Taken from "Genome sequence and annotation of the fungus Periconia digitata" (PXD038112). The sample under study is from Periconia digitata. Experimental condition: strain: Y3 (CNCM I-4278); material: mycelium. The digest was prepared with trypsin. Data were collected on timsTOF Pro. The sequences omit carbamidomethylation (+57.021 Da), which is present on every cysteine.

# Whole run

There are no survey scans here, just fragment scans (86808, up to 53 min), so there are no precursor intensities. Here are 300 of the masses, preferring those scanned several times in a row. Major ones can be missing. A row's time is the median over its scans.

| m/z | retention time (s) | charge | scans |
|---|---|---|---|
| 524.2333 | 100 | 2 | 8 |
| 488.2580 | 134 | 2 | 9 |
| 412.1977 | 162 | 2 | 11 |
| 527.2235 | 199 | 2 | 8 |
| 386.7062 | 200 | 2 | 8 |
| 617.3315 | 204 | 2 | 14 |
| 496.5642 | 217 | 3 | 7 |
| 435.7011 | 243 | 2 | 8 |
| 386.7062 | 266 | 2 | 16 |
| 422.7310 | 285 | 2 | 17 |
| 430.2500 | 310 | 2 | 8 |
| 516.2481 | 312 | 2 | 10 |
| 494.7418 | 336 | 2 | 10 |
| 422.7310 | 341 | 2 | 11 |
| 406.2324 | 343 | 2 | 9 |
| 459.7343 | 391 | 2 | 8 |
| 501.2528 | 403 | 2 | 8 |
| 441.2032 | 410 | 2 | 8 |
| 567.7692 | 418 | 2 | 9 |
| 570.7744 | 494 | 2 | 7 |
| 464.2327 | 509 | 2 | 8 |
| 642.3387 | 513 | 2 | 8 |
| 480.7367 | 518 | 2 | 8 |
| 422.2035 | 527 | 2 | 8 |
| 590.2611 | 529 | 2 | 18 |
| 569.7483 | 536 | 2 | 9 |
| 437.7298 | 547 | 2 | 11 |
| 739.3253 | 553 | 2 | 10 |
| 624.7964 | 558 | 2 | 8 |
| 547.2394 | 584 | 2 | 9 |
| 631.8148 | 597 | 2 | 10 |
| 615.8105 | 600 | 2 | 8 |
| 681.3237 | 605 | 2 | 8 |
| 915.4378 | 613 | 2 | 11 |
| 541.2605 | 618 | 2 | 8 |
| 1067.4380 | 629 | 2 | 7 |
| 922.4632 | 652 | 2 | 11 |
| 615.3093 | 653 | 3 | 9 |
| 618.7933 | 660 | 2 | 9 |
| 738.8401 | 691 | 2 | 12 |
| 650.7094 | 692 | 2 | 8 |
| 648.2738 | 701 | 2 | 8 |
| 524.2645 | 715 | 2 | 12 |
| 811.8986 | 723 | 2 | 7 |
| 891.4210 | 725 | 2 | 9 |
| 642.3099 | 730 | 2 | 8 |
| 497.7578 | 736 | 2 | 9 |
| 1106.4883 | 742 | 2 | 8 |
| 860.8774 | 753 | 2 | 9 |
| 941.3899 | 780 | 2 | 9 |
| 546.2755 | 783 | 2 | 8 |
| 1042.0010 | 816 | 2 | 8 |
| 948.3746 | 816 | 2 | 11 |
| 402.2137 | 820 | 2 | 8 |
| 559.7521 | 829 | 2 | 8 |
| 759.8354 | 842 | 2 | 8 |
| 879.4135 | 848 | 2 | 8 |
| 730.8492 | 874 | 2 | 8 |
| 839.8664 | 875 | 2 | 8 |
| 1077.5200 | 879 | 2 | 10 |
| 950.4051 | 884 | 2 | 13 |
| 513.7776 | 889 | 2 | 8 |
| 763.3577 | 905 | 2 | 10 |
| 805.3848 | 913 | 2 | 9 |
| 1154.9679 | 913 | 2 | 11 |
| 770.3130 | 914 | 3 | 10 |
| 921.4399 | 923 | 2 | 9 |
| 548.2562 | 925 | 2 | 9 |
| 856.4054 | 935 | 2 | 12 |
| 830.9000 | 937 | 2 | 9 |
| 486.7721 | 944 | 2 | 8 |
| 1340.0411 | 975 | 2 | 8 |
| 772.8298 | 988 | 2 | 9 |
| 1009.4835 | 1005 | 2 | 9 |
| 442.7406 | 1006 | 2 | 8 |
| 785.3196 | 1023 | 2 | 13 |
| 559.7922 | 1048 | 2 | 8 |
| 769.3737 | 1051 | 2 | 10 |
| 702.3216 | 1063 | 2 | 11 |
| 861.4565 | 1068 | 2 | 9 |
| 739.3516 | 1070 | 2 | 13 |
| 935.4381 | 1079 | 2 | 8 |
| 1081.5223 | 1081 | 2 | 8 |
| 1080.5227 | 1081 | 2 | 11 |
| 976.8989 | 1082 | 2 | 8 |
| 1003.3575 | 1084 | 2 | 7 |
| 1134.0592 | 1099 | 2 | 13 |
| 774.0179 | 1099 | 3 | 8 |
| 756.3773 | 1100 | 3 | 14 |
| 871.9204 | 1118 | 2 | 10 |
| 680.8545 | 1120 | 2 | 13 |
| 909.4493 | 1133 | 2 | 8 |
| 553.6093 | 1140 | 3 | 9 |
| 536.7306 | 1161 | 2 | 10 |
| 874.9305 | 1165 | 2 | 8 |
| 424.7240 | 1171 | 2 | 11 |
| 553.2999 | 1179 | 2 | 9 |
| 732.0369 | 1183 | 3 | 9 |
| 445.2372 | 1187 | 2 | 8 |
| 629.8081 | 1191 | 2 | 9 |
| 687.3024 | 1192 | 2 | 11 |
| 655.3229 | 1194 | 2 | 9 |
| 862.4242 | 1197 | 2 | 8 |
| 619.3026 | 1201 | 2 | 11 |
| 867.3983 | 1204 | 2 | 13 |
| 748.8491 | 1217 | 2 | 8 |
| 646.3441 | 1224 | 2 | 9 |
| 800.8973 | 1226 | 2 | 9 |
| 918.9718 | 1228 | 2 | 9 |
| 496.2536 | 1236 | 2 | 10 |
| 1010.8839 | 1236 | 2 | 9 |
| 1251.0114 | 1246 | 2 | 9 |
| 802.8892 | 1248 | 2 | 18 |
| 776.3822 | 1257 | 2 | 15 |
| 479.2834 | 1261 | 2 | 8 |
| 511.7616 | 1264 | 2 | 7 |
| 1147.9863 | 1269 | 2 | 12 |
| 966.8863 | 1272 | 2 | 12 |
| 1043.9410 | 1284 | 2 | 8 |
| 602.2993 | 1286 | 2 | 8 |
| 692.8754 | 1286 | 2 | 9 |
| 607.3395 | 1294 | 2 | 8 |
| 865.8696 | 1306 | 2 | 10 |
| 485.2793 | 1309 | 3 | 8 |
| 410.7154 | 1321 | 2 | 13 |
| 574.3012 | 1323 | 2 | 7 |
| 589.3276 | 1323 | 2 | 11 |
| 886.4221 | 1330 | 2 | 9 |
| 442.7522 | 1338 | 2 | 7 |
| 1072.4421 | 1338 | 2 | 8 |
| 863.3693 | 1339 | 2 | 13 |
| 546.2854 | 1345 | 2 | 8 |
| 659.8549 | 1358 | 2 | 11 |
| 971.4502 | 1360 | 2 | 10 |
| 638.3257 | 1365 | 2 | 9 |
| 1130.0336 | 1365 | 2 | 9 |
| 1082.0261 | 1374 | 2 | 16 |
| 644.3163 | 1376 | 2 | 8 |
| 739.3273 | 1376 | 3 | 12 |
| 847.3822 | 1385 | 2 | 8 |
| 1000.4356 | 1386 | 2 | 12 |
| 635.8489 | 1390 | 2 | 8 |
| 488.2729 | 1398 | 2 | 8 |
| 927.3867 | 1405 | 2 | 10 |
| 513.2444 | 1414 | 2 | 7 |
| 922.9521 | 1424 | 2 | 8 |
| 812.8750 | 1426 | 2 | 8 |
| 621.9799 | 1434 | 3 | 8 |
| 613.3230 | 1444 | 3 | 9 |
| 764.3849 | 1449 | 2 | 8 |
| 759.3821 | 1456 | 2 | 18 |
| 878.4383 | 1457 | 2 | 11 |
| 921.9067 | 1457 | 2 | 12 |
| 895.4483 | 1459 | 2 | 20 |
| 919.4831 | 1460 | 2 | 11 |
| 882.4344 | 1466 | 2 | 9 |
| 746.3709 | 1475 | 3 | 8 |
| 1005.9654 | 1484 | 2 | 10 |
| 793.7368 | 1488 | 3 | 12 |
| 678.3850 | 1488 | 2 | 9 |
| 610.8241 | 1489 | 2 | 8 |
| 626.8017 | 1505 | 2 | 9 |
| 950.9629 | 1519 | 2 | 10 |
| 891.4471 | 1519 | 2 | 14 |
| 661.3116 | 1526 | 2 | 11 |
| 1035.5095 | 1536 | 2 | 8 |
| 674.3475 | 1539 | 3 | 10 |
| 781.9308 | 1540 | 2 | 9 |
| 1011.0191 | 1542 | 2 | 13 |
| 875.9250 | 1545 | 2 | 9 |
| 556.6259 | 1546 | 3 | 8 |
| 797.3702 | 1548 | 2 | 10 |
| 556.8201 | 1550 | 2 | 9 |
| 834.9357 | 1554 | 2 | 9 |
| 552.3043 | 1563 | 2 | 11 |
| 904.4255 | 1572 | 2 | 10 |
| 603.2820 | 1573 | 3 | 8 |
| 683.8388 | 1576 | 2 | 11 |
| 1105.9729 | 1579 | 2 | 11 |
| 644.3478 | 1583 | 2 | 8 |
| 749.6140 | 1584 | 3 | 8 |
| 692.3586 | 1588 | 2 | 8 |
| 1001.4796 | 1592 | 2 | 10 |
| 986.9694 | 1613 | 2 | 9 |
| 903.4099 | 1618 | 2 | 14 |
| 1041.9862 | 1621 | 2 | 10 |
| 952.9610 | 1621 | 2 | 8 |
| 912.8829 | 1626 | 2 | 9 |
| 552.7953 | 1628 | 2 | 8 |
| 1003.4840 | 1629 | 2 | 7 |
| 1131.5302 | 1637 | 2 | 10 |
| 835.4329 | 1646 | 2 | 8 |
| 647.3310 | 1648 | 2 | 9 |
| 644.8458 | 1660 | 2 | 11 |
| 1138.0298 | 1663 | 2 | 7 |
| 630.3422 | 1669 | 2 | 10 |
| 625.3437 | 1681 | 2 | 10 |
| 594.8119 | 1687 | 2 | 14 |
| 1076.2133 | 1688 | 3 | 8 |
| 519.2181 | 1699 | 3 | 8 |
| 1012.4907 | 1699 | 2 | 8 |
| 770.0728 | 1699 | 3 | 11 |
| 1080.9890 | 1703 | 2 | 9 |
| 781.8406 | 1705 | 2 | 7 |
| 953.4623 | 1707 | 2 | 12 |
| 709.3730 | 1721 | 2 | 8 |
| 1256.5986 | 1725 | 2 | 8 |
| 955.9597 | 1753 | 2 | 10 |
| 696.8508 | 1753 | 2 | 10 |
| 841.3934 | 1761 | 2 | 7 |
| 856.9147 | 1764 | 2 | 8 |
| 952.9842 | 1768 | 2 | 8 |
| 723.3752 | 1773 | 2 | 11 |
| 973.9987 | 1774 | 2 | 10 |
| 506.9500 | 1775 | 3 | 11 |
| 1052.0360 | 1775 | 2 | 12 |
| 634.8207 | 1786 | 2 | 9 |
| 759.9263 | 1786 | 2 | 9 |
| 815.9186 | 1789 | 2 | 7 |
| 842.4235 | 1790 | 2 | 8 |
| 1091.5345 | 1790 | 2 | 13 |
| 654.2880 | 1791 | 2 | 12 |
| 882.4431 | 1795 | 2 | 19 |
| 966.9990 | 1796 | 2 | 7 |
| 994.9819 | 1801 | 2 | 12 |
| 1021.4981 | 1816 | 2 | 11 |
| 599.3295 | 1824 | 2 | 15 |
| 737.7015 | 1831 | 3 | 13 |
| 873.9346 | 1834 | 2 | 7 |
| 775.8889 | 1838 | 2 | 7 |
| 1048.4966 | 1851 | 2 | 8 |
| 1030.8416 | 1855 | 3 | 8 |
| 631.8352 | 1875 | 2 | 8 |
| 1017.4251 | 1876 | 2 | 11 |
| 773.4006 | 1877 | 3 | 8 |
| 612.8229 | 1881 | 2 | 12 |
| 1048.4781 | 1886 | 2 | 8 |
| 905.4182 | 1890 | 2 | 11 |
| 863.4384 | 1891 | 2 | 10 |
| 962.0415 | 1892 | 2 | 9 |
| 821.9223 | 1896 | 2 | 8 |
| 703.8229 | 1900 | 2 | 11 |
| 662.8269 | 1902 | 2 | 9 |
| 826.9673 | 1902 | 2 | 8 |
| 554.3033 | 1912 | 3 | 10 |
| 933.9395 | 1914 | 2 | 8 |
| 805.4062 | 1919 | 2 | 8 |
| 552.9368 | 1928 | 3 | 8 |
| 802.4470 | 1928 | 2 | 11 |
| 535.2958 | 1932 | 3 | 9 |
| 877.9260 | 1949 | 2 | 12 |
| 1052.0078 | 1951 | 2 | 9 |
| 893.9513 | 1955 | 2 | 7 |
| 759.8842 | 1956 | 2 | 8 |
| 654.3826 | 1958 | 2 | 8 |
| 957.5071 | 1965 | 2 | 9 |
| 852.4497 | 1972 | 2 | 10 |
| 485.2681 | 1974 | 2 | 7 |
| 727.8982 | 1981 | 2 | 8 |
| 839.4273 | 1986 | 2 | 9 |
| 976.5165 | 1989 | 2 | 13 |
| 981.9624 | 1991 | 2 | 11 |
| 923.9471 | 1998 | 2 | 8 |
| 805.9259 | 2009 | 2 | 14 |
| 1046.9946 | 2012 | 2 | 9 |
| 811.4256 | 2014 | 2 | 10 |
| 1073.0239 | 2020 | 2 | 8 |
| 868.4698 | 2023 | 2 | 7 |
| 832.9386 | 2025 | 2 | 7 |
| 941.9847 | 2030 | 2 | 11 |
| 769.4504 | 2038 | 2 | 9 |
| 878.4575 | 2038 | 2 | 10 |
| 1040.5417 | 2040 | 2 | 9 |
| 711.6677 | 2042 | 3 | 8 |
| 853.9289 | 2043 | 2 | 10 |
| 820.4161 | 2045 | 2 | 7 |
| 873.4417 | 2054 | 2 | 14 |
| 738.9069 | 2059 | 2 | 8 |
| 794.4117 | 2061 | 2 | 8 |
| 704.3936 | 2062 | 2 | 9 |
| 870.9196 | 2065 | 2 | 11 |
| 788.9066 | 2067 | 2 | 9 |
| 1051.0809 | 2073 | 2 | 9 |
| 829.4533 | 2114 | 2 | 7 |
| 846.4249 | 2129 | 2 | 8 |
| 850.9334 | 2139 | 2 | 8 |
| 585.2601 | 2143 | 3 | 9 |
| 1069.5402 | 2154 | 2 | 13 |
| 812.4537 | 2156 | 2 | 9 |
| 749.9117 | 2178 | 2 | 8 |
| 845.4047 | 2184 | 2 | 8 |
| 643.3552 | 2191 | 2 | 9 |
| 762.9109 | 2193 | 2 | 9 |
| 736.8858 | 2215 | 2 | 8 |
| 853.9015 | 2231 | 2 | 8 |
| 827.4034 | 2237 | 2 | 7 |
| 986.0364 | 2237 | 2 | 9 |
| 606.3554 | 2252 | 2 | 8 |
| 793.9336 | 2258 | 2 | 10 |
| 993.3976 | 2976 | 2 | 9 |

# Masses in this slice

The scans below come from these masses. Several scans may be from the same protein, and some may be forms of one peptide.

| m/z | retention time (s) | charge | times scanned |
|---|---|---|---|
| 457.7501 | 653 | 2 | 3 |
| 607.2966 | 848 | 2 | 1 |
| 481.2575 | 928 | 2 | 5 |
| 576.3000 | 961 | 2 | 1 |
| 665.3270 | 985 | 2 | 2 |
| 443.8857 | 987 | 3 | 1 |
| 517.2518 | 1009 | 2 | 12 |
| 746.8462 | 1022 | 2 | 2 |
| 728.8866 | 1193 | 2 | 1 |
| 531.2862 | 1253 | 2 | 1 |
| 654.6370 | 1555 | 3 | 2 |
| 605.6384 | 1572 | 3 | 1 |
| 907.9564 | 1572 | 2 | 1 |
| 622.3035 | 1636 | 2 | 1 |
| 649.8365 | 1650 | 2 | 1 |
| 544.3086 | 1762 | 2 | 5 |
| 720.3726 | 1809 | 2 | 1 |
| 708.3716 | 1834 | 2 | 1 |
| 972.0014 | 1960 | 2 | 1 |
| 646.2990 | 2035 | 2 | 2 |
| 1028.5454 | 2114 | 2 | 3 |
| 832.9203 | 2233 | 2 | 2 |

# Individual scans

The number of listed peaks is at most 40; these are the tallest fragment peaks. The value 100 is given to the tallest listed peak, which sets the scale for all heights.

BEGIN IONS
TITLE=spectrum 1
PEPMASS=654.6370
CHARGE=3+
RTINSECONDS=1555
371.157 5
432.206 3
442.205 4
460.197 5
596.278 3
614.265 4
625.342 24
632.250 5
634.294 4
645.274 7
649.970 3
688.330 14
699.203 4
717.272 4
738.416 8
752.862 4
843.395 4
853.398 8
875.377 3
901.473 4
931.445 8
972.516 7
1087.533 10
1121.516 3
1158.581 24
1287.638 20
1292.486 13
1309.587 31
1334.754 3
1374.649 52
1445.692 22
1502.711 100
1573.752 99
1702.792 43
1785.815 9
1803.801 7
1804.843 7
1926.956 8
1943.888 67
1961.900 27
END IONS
Explained peaks:
mz,ion
1502.71,y14
1573.75,y15
1374.65,y12
1702.79,y16
1961.90,prec
625.34,y5
1158.58,y10
1445.69,y13
1287.64,y11
1087.53,y9
1785.82,y17-H2O
738.42,y6
1803.80,y17
972.52,y8
460.20,b5
371.16,b4-H2O
843.40,y16-NH3(2+)
901.47,y7
875.38,b10
432.21,a5
ID: TGTEAGASEADAYIHAELR
Match probability: 99%
Source protein: Bacterial surface antigen (D15) domain-containing protein (PDIGIT_LOCUS13583, A0A9W4USN4)

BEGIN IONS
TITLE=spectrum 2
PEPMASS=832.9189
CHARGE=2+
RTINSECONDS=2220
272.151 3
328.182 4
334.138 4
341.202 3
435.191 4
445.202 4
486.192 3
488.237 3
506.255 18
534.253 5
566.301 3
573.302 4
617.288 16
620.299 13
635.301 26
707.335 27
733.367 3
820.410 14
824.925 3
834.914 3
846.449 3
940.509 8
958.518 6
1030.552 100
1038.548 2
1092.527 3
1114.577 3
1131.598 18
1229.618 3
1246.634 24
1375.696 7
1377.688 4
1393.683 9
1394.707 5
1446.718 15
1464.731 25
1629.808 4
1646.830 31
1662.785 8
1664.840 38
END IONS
Explained peaks:
mz,ion
1030.55,y9
1664.84,prec
707.34,y6
635.30,b6
1464.73,y13
1246.63,y11
1131.60,y10
506.26,y4
617.29,b6-H2O
1446.72,y13-H2O
820.41,y7
620.30,y5
1393.68,y12
940.51,b9-H2O
1375.70,y12-H2O
958.52,b9
534.25,b5
334.14,internal AFD
1114.58,y10-NH3
566.30,y10(2+)
ID: SLAFDTPILSNPDFK
Match probability: 99%
Source protein: Bacterial surface antigen (D15) domain-containing protein (PDIGIT_LOCUS13583, A0A9W4USN4)

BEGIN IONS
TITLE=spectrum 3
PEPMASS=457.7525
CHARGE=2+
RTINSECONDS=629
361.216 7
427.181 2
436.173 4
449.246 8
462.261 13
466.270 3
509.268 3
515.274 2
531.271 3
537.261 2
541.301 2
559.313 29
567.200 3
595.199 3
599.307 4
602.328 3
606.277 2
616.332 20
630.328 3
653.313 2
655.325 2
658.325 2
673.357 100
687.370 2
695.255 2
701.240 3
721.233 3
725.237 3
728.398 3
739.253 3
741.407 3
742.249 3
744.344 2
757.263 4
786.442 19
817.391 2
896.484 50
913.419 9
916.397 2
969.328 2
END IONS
Explained peaks:
mz,ion
673.36,y7
559.31,y5
616.33,y6
786.44,y8
462.26,y4
361.22,y3
599.31,y6-NH3
537.26,b6-NH3
541.30,y5-H2O
ID: QLGGPTSVR
Match probability: 99%
Source protein: Bacterial surface antigen (D15) domain-containing protein (PDIGIT_LOCUS13583, A0A9W4USN4)

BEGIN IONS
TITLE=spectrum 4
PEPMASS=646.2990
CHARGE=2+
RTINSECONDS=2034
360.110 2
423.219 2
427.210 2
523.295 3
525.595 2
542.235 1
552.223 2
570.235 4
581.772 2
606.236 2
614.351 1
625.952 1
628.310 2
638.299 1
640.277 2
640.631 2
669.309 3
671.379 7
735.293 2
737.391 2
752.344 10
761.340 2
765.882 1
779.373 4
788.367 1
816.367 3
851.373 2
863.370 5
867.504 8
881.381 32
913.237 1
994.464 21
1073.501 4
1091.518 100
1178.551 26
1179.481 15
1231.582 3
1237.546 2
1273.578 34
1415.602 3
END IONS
Explained peaks:
mz,ion
1091.52,y9
881.38,y7
1178.55,y10
994.46,y8
752.34,y6
863.37,y7-H2O
570.24,internal PIEDD
1073.50,y9-H2O
423.22,y3
851.37,b8-H2O
ID: (ac)-ASPIEDDVFEK
Match probability: 99%
Source protein: Bacterial surface antigen (D15) domain-containing protein (PDIGIT_LOCUS13583, A0A9W4USN4)

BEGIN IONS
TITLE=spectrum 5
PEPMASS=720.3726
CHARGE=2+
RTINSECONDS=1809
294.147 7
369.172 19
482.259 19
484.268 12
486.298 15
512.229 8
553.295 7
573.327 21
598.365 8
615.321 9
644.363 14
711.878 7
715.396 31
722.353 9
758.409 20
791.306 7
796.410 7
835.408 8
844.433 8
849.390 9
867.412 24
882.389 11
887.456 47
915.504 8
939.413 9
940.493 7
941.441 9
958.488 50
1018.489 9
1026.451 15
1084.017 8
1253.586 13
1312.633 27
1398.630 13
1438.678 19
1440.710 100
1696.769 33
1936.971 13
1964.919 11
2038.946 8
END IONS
Explained peaks:
mz,ion
958.49,y9
887.46,y8
867.41,b9
573.33,y5
758.41,y7
369.17,b4
482.26,b5
486.30,y4
644.36,y6
941.44,y9-NH3
615.32,y12(2+)
849.39,b9-H2O
940.49,y9-H2O
294.15,b3-H2O
553.30,b6
ID: (pyro)-QVTGLAENASPTIR
Match probability: 99%
Source protein: Bacterial surface antigen (D15) domain-containing protein (PDIGIT_LOCUS13583, A0A9W4USN4)

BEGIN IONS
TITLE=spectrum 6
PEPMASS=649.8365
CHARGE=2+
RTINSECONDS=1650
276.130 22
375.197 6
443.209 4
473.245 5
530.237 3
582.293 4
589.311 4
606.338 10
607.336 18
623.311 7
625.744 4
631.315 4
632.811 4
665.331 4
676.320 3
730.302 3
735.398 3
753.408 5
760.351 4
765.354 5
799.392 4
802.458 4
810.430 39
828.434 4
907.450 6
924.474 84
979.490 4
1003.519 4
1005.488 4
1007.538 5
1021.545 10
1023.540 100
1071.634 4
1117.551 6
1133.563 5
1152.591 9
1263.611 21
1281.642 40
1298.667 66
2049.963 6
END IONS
Explained peaks:
mz,ion
1023.54,y10
924.47,y9
1298.67,prec
810.43,y8
276.13,b2
606.34,y6
375.20,b3
907.45,y9-NH3
753.41,y7
589.31,y6-NH3
676.32,b6-NH3
735.40,y7-H2O
ID: FQVNGFASSTLK
Match probability: 99%
Source protein: Bacterial surface antigen (D15) domain-containing protein (PDIGIT_LOCUS13583, A0A9W4USN4)

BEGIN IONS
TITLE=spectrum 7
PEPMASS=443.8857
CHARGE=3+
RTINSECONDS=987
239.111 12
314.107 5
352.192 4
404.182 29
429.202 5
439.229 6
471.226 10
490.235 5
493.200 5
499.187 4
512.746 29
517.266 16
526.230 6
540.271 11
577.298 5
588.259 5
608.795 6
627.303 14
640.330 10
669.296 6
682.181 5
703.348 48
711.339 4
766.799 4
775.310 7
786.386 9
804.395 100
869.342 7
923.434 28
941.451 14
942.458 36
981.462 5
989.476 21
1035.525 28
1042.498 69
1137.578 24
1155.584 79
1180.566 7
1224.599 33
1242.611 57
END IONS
Explained peaks:
mz,ion
804.40,y6
1155.58,y9
1042.50,y8
1242.61,y10
703.35,y5
1224.60,y10-H2O
404.18,y3
512.75,y8-H2O(2+)
923.43,y7-H2O
1137.58,y9-H2O
517.27,y4
941.45,y7
627.30,b6
239.11,internal TH
471.23,y7(2+)
786.39,y6-H2O
439.23,internal SLTH
352.19,internal LTH
ID: SSLTHTWINDR
Match probability: 99%
Source protein: Bacterial surface antigen (D15) domain-containing protein (PDIGIT_LOCUS13583, A0A9W4USN4)

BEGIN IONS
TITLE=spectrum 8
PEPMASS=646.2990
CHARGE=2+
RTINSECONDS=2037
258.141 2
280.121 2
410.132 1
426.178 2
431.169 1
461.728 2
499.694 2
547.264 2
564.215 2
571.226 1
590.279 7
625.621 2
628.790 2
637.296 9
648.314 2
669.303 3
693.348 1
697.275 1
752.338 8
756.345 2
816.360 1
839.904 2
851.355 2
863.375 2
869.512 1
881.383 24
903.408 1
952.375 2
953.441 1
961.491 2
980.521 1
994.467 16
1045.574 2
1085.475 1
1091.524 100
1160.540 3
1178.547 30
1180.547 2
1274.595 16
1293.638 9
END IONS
Same precursor as scan 4 and at about the same time. The peaks in common include scan 4's y6, y7, y8, y9 and y10.
Explained peaks:
mz,ion
1091.52,y9
1178.55,y10
881.38,y7
994.47,y8
637.30,prec-H2O(2+)
752.34,y6
669.30,internal PIEDDV
1160.54,y10-H2O
863.38,y7-H2O
258.14,y2-H2O
ID: (ac)-ASPIEDDVFEK
Match probability: 99%
Source protein: Bacterial surface antigen (D15) domain-containing protein (PDIGIT_LOCUS13583, A0A9W4USN4)

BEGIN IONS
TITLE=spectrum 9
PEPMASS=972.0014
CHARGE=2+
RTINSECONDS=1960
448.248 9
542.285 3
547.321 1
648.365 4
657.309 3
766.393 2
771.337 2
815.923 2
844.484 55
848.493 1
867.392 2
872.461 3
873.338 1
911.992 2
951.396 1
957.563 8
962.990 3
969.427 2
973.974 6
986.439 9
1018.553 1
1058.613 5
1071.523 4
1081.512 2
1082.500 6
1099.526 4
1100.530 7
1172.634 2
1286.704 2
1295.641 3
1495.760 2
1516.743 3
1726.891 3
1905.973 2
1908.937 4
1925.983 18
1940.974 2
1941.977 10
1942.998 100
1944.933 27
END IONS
Explained peaks:
mz,ion
1943.00,prec
844.48,y8
986.44,b9
448.25,y4
957.56,y9
1082.50,b10-NH3
1058.61,y10
648.37,y6
1071.52,a10
1099.53,b10
1295.64,b12
962.99,prec-H2O(2+)
542.29,b5
1516.74,y14
657.31,b6
969.43,b9-NH3
771.34,b7
1081.51,b10-H2O
867.39,b8-H2O
1286.70,y12
1495.76,b14
547.32,y5
ID: AELLDDNNTLPVTVSSVR
Match probability: 99%
Source protein: Bacterial surface antigen (D15) domain-containing protein (PDIGIT_LOCUS13583, A0A9W4USN4)

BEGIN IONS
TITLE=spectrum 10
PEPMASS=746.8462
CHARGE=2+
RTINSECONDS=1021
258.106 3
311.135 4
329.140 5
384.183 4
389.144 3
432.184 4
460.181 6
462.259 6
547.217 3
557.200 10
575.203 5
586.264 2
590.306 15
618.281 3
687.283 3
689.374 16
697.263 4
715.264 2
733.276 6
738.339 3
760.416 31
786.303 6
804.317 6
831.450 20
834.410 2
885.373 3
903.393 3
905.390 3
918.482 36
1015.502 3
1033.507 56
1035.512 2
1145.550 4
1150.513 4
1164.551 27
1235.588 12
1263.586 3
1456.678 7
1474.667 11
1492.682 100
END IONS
Explained peaks:
mz,ion
1492.68,prec
1033.51,y10
918.48,y9
760.42,y7
1164.55,y11
831.45,y8
689.37,y6
590.31,y5
1235.59,y12
557.20,b6-H2O
462.26,y4
733.28,b8
460.18,b5
786.30,b9-H2O
804.32,b9
575.20,b6
329.14,b4
432.18,a5
311.14,b4-H2O
738.34,prec-NH3(2+)
547.22,a6
258.11,b3
885.37,b10-H2O
903.39,b10
389.14,internal AAMD
1015.50,y10-H2O
715.26,b8-H2O
ID: EGAAMDSAAVQESVK
Match probability: 99%
Source protein: Bacterial surface antigen (D15) domain-containing protein (PDIGIT_LOCUS13583, A0A9W4USN4)

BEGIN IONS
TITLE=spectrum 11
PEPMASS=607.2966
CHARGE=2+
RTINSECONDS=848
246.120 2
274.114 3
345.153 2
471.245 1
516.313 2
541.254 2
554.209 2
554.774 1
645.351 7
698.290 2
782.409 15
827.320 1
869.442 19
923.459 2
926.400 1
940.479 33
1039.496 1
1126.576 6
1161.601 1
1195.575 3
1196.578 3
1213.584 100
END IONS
Explained peaks:
mz,ion
1213.58,prec
940.48,y8
869.44,y7
782.41,y6
645.35,y5
1126.58,y9
274.11,b2
516.31,y4
246.12,a2
698.29,b6
345.15,b3
923.46,y8-NH3
1039.50,b9
926.40,b8
471.25,internal EEVL
554.77,y9-H2O(2+)
827.32,b7
ID: SWASHEEVLR
Match probability: 99%
Source protein: Bacterial surface antigen (D15) domain-containing protein (PDIGIT_LOCUS13583, A0A9W4USN4)

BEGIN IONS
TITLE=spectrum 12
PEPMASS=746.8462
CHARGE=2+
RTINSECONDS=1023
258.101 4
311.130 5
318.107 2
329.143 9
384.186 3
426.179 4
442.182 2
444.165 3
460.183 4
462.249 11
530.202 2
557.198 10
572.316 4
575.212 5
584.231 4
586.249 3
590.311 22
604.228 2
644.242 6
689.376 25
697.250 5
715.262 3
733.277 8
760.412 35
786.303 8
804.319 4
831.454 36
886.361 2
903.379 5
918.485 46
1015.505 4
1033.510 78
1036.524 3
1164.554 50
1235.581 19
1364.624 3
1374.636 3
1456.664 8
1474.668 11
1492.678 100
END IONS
The same precursor as scan 10 and at about the same time. The peaks in common include that scan's y5, y6, y7, y8, y9, y10, y11 and y12.
Explained peaks:
mz,ion
1492.68,prec
1033.51,y10
1164.55,y11
918.49,y9
831.45,y8
760.41,y7
689.38,y6
590.31,y5
1235.58,y12
462.25,y4
557.20,b6-H2O
329.14,b4
786.30,b9-H2O
733.28,b8
644.24,b7-H2O
903.38,b10
575.21,b6
311.13,b4-H2O
804.32,b9
1015.51,y10-H2O
460.18,b5
715.26,b8-H2O
318.11,internal AMD
ID: EGAAMDSAAVQESVK
Match probability: 99%
Source protein: Bacterial surface antigen (D15) domain-containing protein (PDIGIT_LOCUS13583, A0A9W4USN4)

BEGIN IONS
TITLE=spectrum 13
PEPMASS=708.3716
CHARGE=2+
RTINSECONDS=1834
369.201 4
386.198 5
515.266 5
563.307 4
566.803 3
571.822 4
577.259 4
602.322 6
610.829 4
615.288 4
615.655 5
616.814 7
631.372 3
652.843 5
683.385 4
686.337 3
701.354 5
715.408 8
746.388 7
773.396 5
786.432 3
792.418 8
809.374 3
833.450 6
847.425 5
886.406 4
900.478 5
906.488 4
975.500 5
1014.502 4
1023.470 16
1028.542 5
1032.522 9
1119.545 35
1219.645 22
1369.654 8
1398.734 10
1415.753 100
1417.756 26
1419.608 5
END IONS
Explained peaks: -
ID: not identified

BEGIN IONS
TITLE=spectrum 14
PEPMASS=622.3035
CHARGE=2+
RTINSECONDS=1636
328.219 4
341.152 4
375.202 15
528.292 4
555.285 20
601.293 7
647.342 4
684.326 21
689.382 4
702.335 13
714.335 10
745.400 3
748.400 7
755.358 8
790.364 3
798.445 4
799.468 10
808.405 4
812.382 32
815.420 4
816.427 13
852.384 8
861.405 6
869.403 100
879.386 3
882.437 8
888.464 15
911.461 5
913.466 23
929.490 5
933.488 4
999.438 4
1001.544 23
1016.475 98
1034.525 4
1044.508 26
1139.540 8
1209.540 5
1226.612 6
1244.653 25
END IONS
Explained peaks:
mz,ion
869.40,y9
1016.48,y10
812.38,y8
684.33,y6
555.29,y5
375.20,b3
852.38,y9-NH3
755.36,y7
999.44,y10-NH3
341.15,y3
790.36,b8
ID: NLFGGAETLNAH
Match probability: 99%
Source protein: Bacterial surface antigen (D15) domain-containing protein (PDIGIT_LOCUS13583, A0A9W4USN4)

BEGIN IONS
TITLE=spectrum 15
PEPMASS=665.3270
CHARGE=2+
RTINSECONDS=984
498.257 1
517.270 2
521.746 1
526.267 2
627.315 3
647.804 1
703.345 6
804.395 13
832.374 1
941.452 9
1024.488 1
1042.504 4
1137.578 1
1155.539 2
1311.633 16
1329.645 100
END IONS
Same neutral mass as scan 7, in a different charge state and at about the same time. Recurring here: scan 7's b6, y4, y5, y6, y7 and y8.
Explained peaks:
mz,ion
1329.65,prec
804.40,y6
941.45,y7
703.35,y5
1042.50,y8
627.32,b6
526.27,b5
517.27,y4
1155.54,b10
1024.49,y8-H2O
1137.58,y9-H2O
ID: SSLTHTWINDR
Match probability: 99%
Source protein: Bacterial surface antigen (D15) domain-containing protein (PDIGIT_LOCUS13583, A0A9W4USN4)

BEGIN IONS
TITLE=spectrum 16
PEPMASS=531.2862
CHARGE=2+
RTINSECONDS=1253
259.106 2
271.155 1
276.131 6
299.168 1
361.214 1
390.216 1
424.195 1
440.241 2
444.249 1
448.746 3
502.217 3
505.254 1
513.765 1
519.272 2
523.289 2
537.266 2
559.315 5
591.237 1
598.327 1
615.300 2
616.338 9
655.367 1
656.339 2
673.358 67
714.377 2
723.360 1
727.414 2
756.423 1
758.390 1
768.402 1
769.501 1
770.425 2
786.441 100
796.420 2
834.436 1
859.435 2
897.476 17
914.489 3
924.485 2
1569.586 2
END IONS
Against scan 3, this peptide measures about 147.07 Da heavier. Recurring here: that scan's y3, y5, y6, y7 and y8.
Explained peaks:
mz,ion
786.44,y8
673.36,y7
897.48,y9-NH3
616.34,y6
276.13,b2
559.32,y5
914.49,y9
448.75,y9-H2O(2+)
259.11,b2-NH3
656.34,y7-NH3
598.33,y6-H2O
361.21,y3
444.25,y4-H2O
271.16,y5-H2O(2+)
299.17,internal QLG
ID: FQLGGPTSVR
Match probability: 99%
Source protein: Bacterial surface antigen (D15) domain-containing protein (PDIGIT_LOCUS13583, A0A9W4USN4)

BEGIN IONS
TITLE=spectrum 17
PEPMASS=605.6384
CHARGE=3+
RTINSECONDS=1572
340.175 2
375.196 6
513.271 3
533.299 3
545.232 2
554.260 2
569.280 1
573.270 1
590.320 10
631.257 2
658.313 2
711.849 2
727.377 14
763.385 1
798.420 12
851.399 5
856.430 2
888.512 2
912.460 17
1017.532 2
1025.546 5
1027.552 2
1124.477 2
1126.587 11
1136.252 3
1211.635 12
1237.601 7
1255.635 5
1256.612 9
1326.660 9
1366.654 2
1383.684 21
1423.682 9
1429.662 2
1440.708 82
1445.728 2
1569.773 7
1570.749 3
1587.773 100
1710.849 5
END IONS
Relative to scan 14, the neutral mass is about 571.30 Da heavier. Recurring here: scan 14's b3. Moved by the same mass: scan 14's y3 to 912.46 (y9 here), y5 to 1126.59 (y11 here), y6 to 1255.64 (y12 here), y7 to 1326.66 (y13 here), y8 to 1383.68 (y14 here).
Explained peaks:
mz,ion
1587.77,y16
1440.71,y15
1383.68,y14
912.46,y9
727.38,y7
798.42,y8
1126.59,y11
590.32,y6
1326.66,y13
1423.68,y15-NH3
1569.77,y16-H2O
1237.60,y12-H2O
375.20,b3
1255.64,y12
1025.55,y10
513.27,y10(2+)
1570.75,y16-NH3
533.30,y5
1366.65,y14-NH3
711.85,y15-H2O(2+)
ID: NLFGGAETLNAHGSLGTR
Match probability: 99%
Source protein: Bacterial surface antigen (D15) domain-containing protein (PDIGIT_LOCUS13583, A0A9W4USN4)

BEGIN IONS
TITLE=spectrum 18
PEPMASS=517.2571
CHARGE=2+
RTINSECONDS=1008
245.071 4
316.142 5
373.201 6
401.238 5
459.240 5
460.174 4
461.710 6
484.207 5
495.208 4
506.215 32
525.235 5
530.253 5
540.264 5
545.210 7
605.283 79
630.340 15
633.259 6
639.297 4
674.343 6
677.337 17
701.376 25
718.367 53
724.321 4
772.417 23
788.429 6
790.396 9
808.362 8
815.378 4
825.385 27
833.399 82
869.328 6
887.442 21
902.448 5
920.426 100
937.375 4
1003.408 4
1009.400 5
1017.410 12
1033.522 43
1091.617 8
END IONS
Explained peaks:
mz,ion
920.43,y8
833.40,y7
605.28,y5
718.37,y6
506.22,y4
815.38,y7-H2O
ID: LSDLVDESR
Match probability: 99%
Source protein: GATA-type domain-containing protein (PDIGIT_LOCUS380, A0A9W4U1Q0)
Probable second peptide in the scan: FDAALGSPEK (2+, m/z 517.76): y6 630.34, y7 701.38, y8 772.42, y9 887.44

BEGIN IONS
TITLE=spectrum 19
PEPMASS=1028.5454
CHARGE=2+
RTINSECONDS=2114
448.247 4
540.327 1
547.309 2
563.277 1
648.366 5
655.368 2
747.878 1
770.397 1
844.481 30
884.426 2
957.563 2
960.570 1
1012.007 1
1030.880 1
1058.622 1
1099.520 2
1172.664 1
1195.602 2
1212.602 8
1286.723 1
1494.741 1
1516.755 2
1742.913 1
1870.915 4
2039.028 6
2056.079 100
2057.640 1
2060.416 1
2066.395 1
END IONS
Relative to scan 9, this peptide measures about 113.09 Da heavier. The peaks in common include that scan's y4, y5, y6, y8, y9, y10, y12 and y14. Shifted by that mass: scan 9's b5 to 655.37 (b6 here), b6 to 770.40 (b7 here), b7 to 884.43 (b8 here), b9 to 1099.52 (b10 here), b10 to 1212.60 (b11 here).
Explained peaks:
mz,ion
2056.08,prec
844.48,y8
1212.60,b11
648.37,y6
448.25,y4
547.31,y5
957.56,y9
1195.60,b11-NH3
655.37,b6
1516.76,y14
884.43,b8
1099.52,b10
1058.62,y10
540.33,b5
1172.66,y11
770.40,b7
1742.91,y16
1286.72,y12
ID: LAELLDDNNTLPVTVSSVR
Match probability: 99%
Source protein: Bacterial surface antigen (D15) domain-containing protein (PDIGIT_LOCUS13583, A0A9W4USN4)

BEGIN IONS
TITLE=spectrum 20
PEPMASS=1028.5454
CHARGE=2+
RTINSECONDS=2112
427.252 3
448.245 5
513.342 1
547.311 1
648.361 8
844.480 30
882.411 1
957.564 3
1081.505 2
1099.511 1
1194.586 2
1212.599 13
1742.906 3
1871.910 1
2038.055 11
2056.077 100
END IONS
The same precursor as scan 19 and at about the same time. Shared peaks include that scan's b10, b11, y4, y5, y6, y8, y9 and y16.
Explained peaks:
mz,ion
2056.08,prec
844.48,y8
1212.60,b11
648.36,y6
448.25,y4
957.56,y9
427.25,b4
1742.91,y16
1194.59,b11-H2O
1081.51,b10-H2O
547.31,y5
1099.51,b10
ID: LAELLDDNNTLPVTVSSVR
Match probability: 90%
Source protein: Bacterial surface antigen (D15) domain-containing protein (PDIGIT_LOCUS13583, A0A9W4USN4)

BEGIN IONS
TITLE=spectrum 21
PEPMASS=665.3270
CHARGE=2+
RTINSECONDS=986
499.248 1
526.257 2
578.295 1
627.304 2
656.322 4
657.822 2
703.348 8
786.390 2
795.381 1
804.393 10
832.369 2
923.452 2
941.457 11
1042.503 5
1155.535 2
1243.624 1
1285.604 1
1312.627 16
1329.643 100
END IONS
Same precursor as scan 15 and at about the same time. The peaks in common include scan 15's b5, b6, b10, y5, y6, y7 and y8.
Explained peaks:
mz,ion
1329.64,prec
941.46,y7
804.39,y6
703.35,y5
1042.50,y8
656.32,prec-H2O(2+)
627.30,b6
526.26,b5
1155.54,b10
923.45,y7-H2O
786.39,y6-H2O
578.30,y9(2+)
795.38,b7-H2O
ID: SSLTHTWINDR
Match probability: 99%
Source protein: Bacterial surface antigen (D15) domain-containing protein (PDIGIT_LOCUS13583, A0A9W4USN4)

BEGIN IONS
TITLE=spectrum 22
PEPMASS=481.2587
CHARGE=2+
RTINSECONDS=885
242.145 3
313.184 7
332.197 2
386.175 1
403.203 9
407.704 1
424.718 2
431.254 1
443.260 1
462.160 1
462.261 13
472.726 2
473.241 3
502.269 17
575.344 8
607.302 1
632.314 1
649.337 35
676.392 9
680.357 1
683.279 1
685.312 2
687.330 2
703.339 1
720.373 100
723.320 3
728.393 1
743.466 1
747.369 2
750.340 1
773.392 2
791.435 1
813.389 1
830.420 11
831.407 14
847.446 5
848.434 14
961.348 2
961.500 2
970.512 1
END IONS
Explained peaks:
mz,ion
720.37,y7
649.34,y6
502.27,y5
848.43,y8
831.41,y8-NH3
403.20,y4
313.18,b3
242.15,b2
424.72,y8(2+)
386.18,y4-NH3
632.31,y6-NH3
703.34,y7-NH3
ID: LQAFVNGGR
Match probability: 99%
Source protein: Bacterial surface antigen (D15) domain-containing protein (PDIGIT_LOCUS13583, A0A9W4USN4)

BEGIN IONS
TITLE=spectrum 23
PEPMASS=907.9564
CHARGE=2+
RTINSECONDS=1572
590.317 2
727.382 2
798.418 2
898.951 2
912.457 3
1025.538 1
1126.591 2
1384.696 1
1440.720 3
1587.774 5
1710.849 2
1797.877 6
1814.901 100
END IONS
Same neutral mass as scan 17, at another charge and at about the same time. Recurring here: scan 17's y6, y7, y8, y9, y10, y11, y15 and y16.
Explained peaks:
mz,ion
1814.90,prec
1587.77,y16
1440.72,y15
912.46,y9
1126.59,y11
727.38,y7
798.42,y8
590.32,y6
898.95,prec-H2O(2+)
1025.54,y10
ID: NLFGGAETLNAHGSLGTR
Match probability: 90%
Source protein: Bacterial surface antigen (D15) domain-containing protein (PDIGIT_LOCUS13583, A0A9W4USN4)

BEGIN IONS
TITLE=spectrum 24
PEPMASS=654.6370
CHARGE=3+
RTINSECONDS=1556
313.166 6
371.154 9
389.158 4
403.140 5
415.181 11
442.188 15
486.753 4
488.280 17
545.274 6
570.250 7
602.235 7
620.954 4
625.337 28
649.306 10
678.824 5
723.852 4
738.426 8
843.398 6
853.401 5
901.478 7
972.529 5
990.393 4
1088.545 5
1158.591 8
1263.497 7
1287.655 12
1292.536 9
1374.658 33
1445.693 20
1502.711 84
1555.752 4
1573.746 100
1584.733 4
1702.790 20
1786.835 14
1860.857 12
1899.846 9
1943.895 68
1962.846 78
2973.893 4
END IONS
The same precursor as scan 1 and at about the same time. Shared peaks include scan 1's y7, y8, y10, y12, y13, y14, y15 and y16.
Explained peaks:
mz,ion
1573.75,y15
1502.71,y14
1374.66,y12
625.34,y5
1445.69,y13
1702.79,y16
488.28,y4
442.19,b5-H2O
1860.86,y18
371.15,b4-H2O
738.43,y6
1158.59,y10
901.48,y7
570.25,b7-H2O
972.53,y8
403.14,internal SEAD
678.82,y12-H2O(2+)
620.95,y18(3+)
990.39,b11
1555.75,y15-H2O
ID: TGTEAGASEADAYIHAELR
Match probability: 99%
Source protein: Bacterial surface antigen (D15) domain-containing protein (PDIGIT_LOCUS13583, A0A9W4USN4)

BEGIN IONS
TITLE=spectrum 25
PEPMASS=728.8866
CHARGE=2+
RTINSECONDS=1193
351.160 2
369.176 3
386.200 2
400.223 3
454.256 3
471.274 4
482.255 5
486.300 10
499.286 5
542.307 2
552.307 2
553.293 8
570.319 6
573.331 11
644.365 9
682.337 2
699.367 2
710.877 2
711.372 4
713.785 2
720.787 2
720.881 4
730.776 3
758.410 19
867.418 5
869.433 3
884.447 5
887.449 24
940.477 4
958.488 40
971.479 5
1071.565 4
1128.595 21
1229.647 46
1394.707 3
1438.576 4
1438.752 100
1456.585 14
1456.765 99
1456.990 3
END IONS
Relative to scan 5, the neutral mass is about 17.03 Da heavier. Recurring here: scan 5's y4, y5, y6, y7, y8 and y9. Shifted by that mass: that scan's b4 to 386.20, b5 to 499.29, b6 to 570.32, b9 to 884.45.
Explained peaks:
mz,ion
1456.77,prec
1229.65,y12
958.49,y9
887.45,y8
1128.60,y11
758.41,y7
573.33,y5
486.30,y4
644.37,y6
553.29,b6-NH3
570.32,b6
867.42,b9-NH3
971.48,b10
884.45,b9
482.26,b5-NH3
499.29,b5
1071.57,y10
940.48,y9-H2O
369.18,b4-NH3
869.43,y8-H2O
682.34,b7-NH3
699.37,b7
552.31,b6-H2O
386.20,b4
ID: QVTGLAENASPTIR
Match probability: 99%
Source protein: Bacterial surface antigen (D15) domain-containing protein (PDIGIT_LOCUS13583, A0A9W4USN4)

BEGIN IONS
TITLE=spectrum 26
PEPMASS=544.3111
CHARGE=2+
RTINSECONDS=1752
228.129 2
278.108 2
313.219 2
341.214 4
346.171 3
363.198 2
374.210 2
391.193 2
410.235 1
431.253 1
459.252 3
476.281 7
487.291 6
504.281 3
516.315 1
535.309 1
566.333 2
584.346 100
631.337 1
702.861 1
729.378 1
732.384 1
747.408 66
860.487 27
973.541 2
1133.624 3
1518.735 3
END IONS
Explained peaks:
mz,ion
584.35,y5
747.41,y6
860.49,y7
476.28,a5
487.29,y4
341.21,b4
504.28,b5
228.13,b3
374.21,y3
313.22,a4
410.24,internal PLAQ
535.31,prec-H2O(2+)
ID: GGLLYPLAQR
Match probability: 99%
Source protein: Bacterial surface antigen (D15) domain-containing protein (PDIGIT_LOCUS13583, A0A9W4USN4)

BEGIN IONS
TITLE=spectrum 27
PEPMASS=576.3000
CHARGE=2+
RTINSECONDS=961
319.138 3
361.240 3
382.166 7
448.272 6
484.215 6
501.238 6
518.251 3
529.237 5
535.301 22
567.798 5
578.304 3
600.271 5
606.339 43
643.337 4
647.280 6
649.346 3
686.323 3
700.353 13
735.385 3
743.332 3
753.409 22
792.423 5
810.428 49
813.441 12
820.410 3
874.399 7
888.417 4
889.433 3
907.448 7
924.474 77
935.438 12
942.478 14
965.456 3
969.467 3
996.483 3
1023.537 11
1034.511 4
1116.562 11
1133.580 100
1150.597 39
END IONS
Compared with scan 6, the neutral mass is about 147.07 Da lighter. The peaks in common include scan 6's y6, y7, y8, y9 and y10.
Explained peaks:
mz,ion
924.47,y9
810.43,y8
606.34,y6
535.30,y5
753.41,y7
1023.54,y10
907.45,y9-NH3
874.40,b9-H2O
382.17,b4-NH3
448.27,y4
600.27,b6-NH3
792.42,y8-H2O
529.24,b5-NH3
686.32,b7-H2O
319.14,internal NGF
361.24,y3
ID: QVNGFASSTLK
Match probability: 99%
Source protein: Bacterial surface antigen (D15) domain-containing protein (PDIGIT_LOCUS13583, A0A9W4USN4)

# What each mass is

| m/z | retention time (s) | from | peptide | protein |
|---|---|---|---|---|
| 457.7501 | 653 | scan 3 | QLGGPTSVR | Bacterial surface antigen (D15) domain-containing protein (A0A9W4USN4) |
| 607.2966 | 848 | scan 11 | SWASHEEVLR | Bacterial surface antigen (D15) domain-containing protein (A0A9W4USN4) |
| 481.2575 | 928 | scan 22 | LQAFVNGGR | Bacterial surface antigen (D15) domain-containing protein (A0A9W4USN4) |
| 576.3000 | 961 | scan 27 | QVNGFASSTLK | Bacterial surface antigen (D15) domain-containing protein (A0A9W4USN4) |
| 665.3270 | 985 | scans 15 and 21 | SSLTHTWINDR | Bacterial surface antigen (D15) domain-containing protein (A0A9W4USN4) |
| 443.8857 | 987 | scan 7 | SSLTHTWINDR | Bacterial surface antigen (D15) domain-containing protein (A0A9W4USN4) |
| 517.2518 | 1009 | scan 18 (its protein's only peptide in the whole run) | LSDLVDESR | GATA-type domain-containing protein (A0A9W4U1Q0) (rests on one peptide) |
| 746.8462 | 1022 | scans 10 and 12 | EGAAMDSAAVQESVK | Bacterial surface antigen (D15) domain-containing protein (A0A9W4USN4) |
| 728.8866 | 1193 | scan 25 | QVTGLAENASPTIR | Bacterial surface antigen (D15) domain-containing protein (A0A9W4USN4) |
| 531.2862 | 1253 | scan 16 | FQLGGPTSVR | Bacterial surface antigen (D15) domain-containing protein (A0A9W4USN4) |
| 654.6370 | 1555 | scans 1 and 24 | TGTEAGASEADAYIHAELR | Bacterial surface antigen (D15) domain-containing protein (A0A9W4USN4) |
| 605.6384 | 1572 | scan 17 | NLFGGAETLNAHGSLGTR | Bacterial surface antigen (D15) domain-containing protein (A0A9W4USN4) |
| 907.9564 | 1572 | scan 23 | NLFGGAETLNAHGSLGTR | Bacterial surface antigen (D15) domain-containing protein (A0A9W4USN4) |
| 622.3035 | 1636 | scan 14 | NLFGGAETLNAH | Bacterial surface antigen (D15) domain-containing protein (A0A9W4USN4) |
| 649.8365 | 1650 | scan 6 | FQVNGFASSTLK | Bacterial surface antigen (D15) domain-containing protein (A0A9W4USN4) |
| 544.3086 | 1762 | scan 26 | GGLLYPLAQR | Bacterial surface antigen (D15) domain-containing protein (A0A9W4USN4) |
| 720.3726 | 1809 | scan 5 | (pyro)-QVTGLAENASPTIR | Bacterial surface antigen (D15) domain-containing protein (A0A9W4USN4) |
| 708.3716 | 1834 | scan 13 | unknown | - |
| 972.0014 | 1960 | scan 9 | AELLDDNNTLPVTVSSVR | Bacterial surface antigen (D15) domain-containing protein (A0A9W4USN4) |
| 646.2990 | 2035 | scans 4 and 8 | (ac)-ASPIEDDVFEK | Bacterial surface antigen (D15) domain-containing protein (A0A9W4USN4) |
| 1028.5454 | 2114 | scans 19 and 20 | LAELLDDNNTLPVTVSSVR | Bacterial surface antigen (D15) domain-containing protein (A0A9W4USN4) |
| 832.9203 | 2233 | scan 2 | SLAFDTPILSNPDFK | Bacterial surface antigen (D15) domain-containing protein (A0A9W4USN4) |

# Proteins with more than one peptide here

- Scans 1, 2, 3, 4, 5, 6, 7, 8, 9, 10, 11, 12, 14, 15, 16, 17, 19, 20, 21, 22, 23, 24, 25, 26 and 27: 17 peptides of Bacterial surface antigen (D15) domain-containing protein (PDIGIT_LOCUS13583, A0A9W4USN4). These scans cover residues 2-12, 44-62, 151-187, 193-229, 255-268, 277-287, 344-353, 367-376, 419-427 and 437-451 of its 508 residues.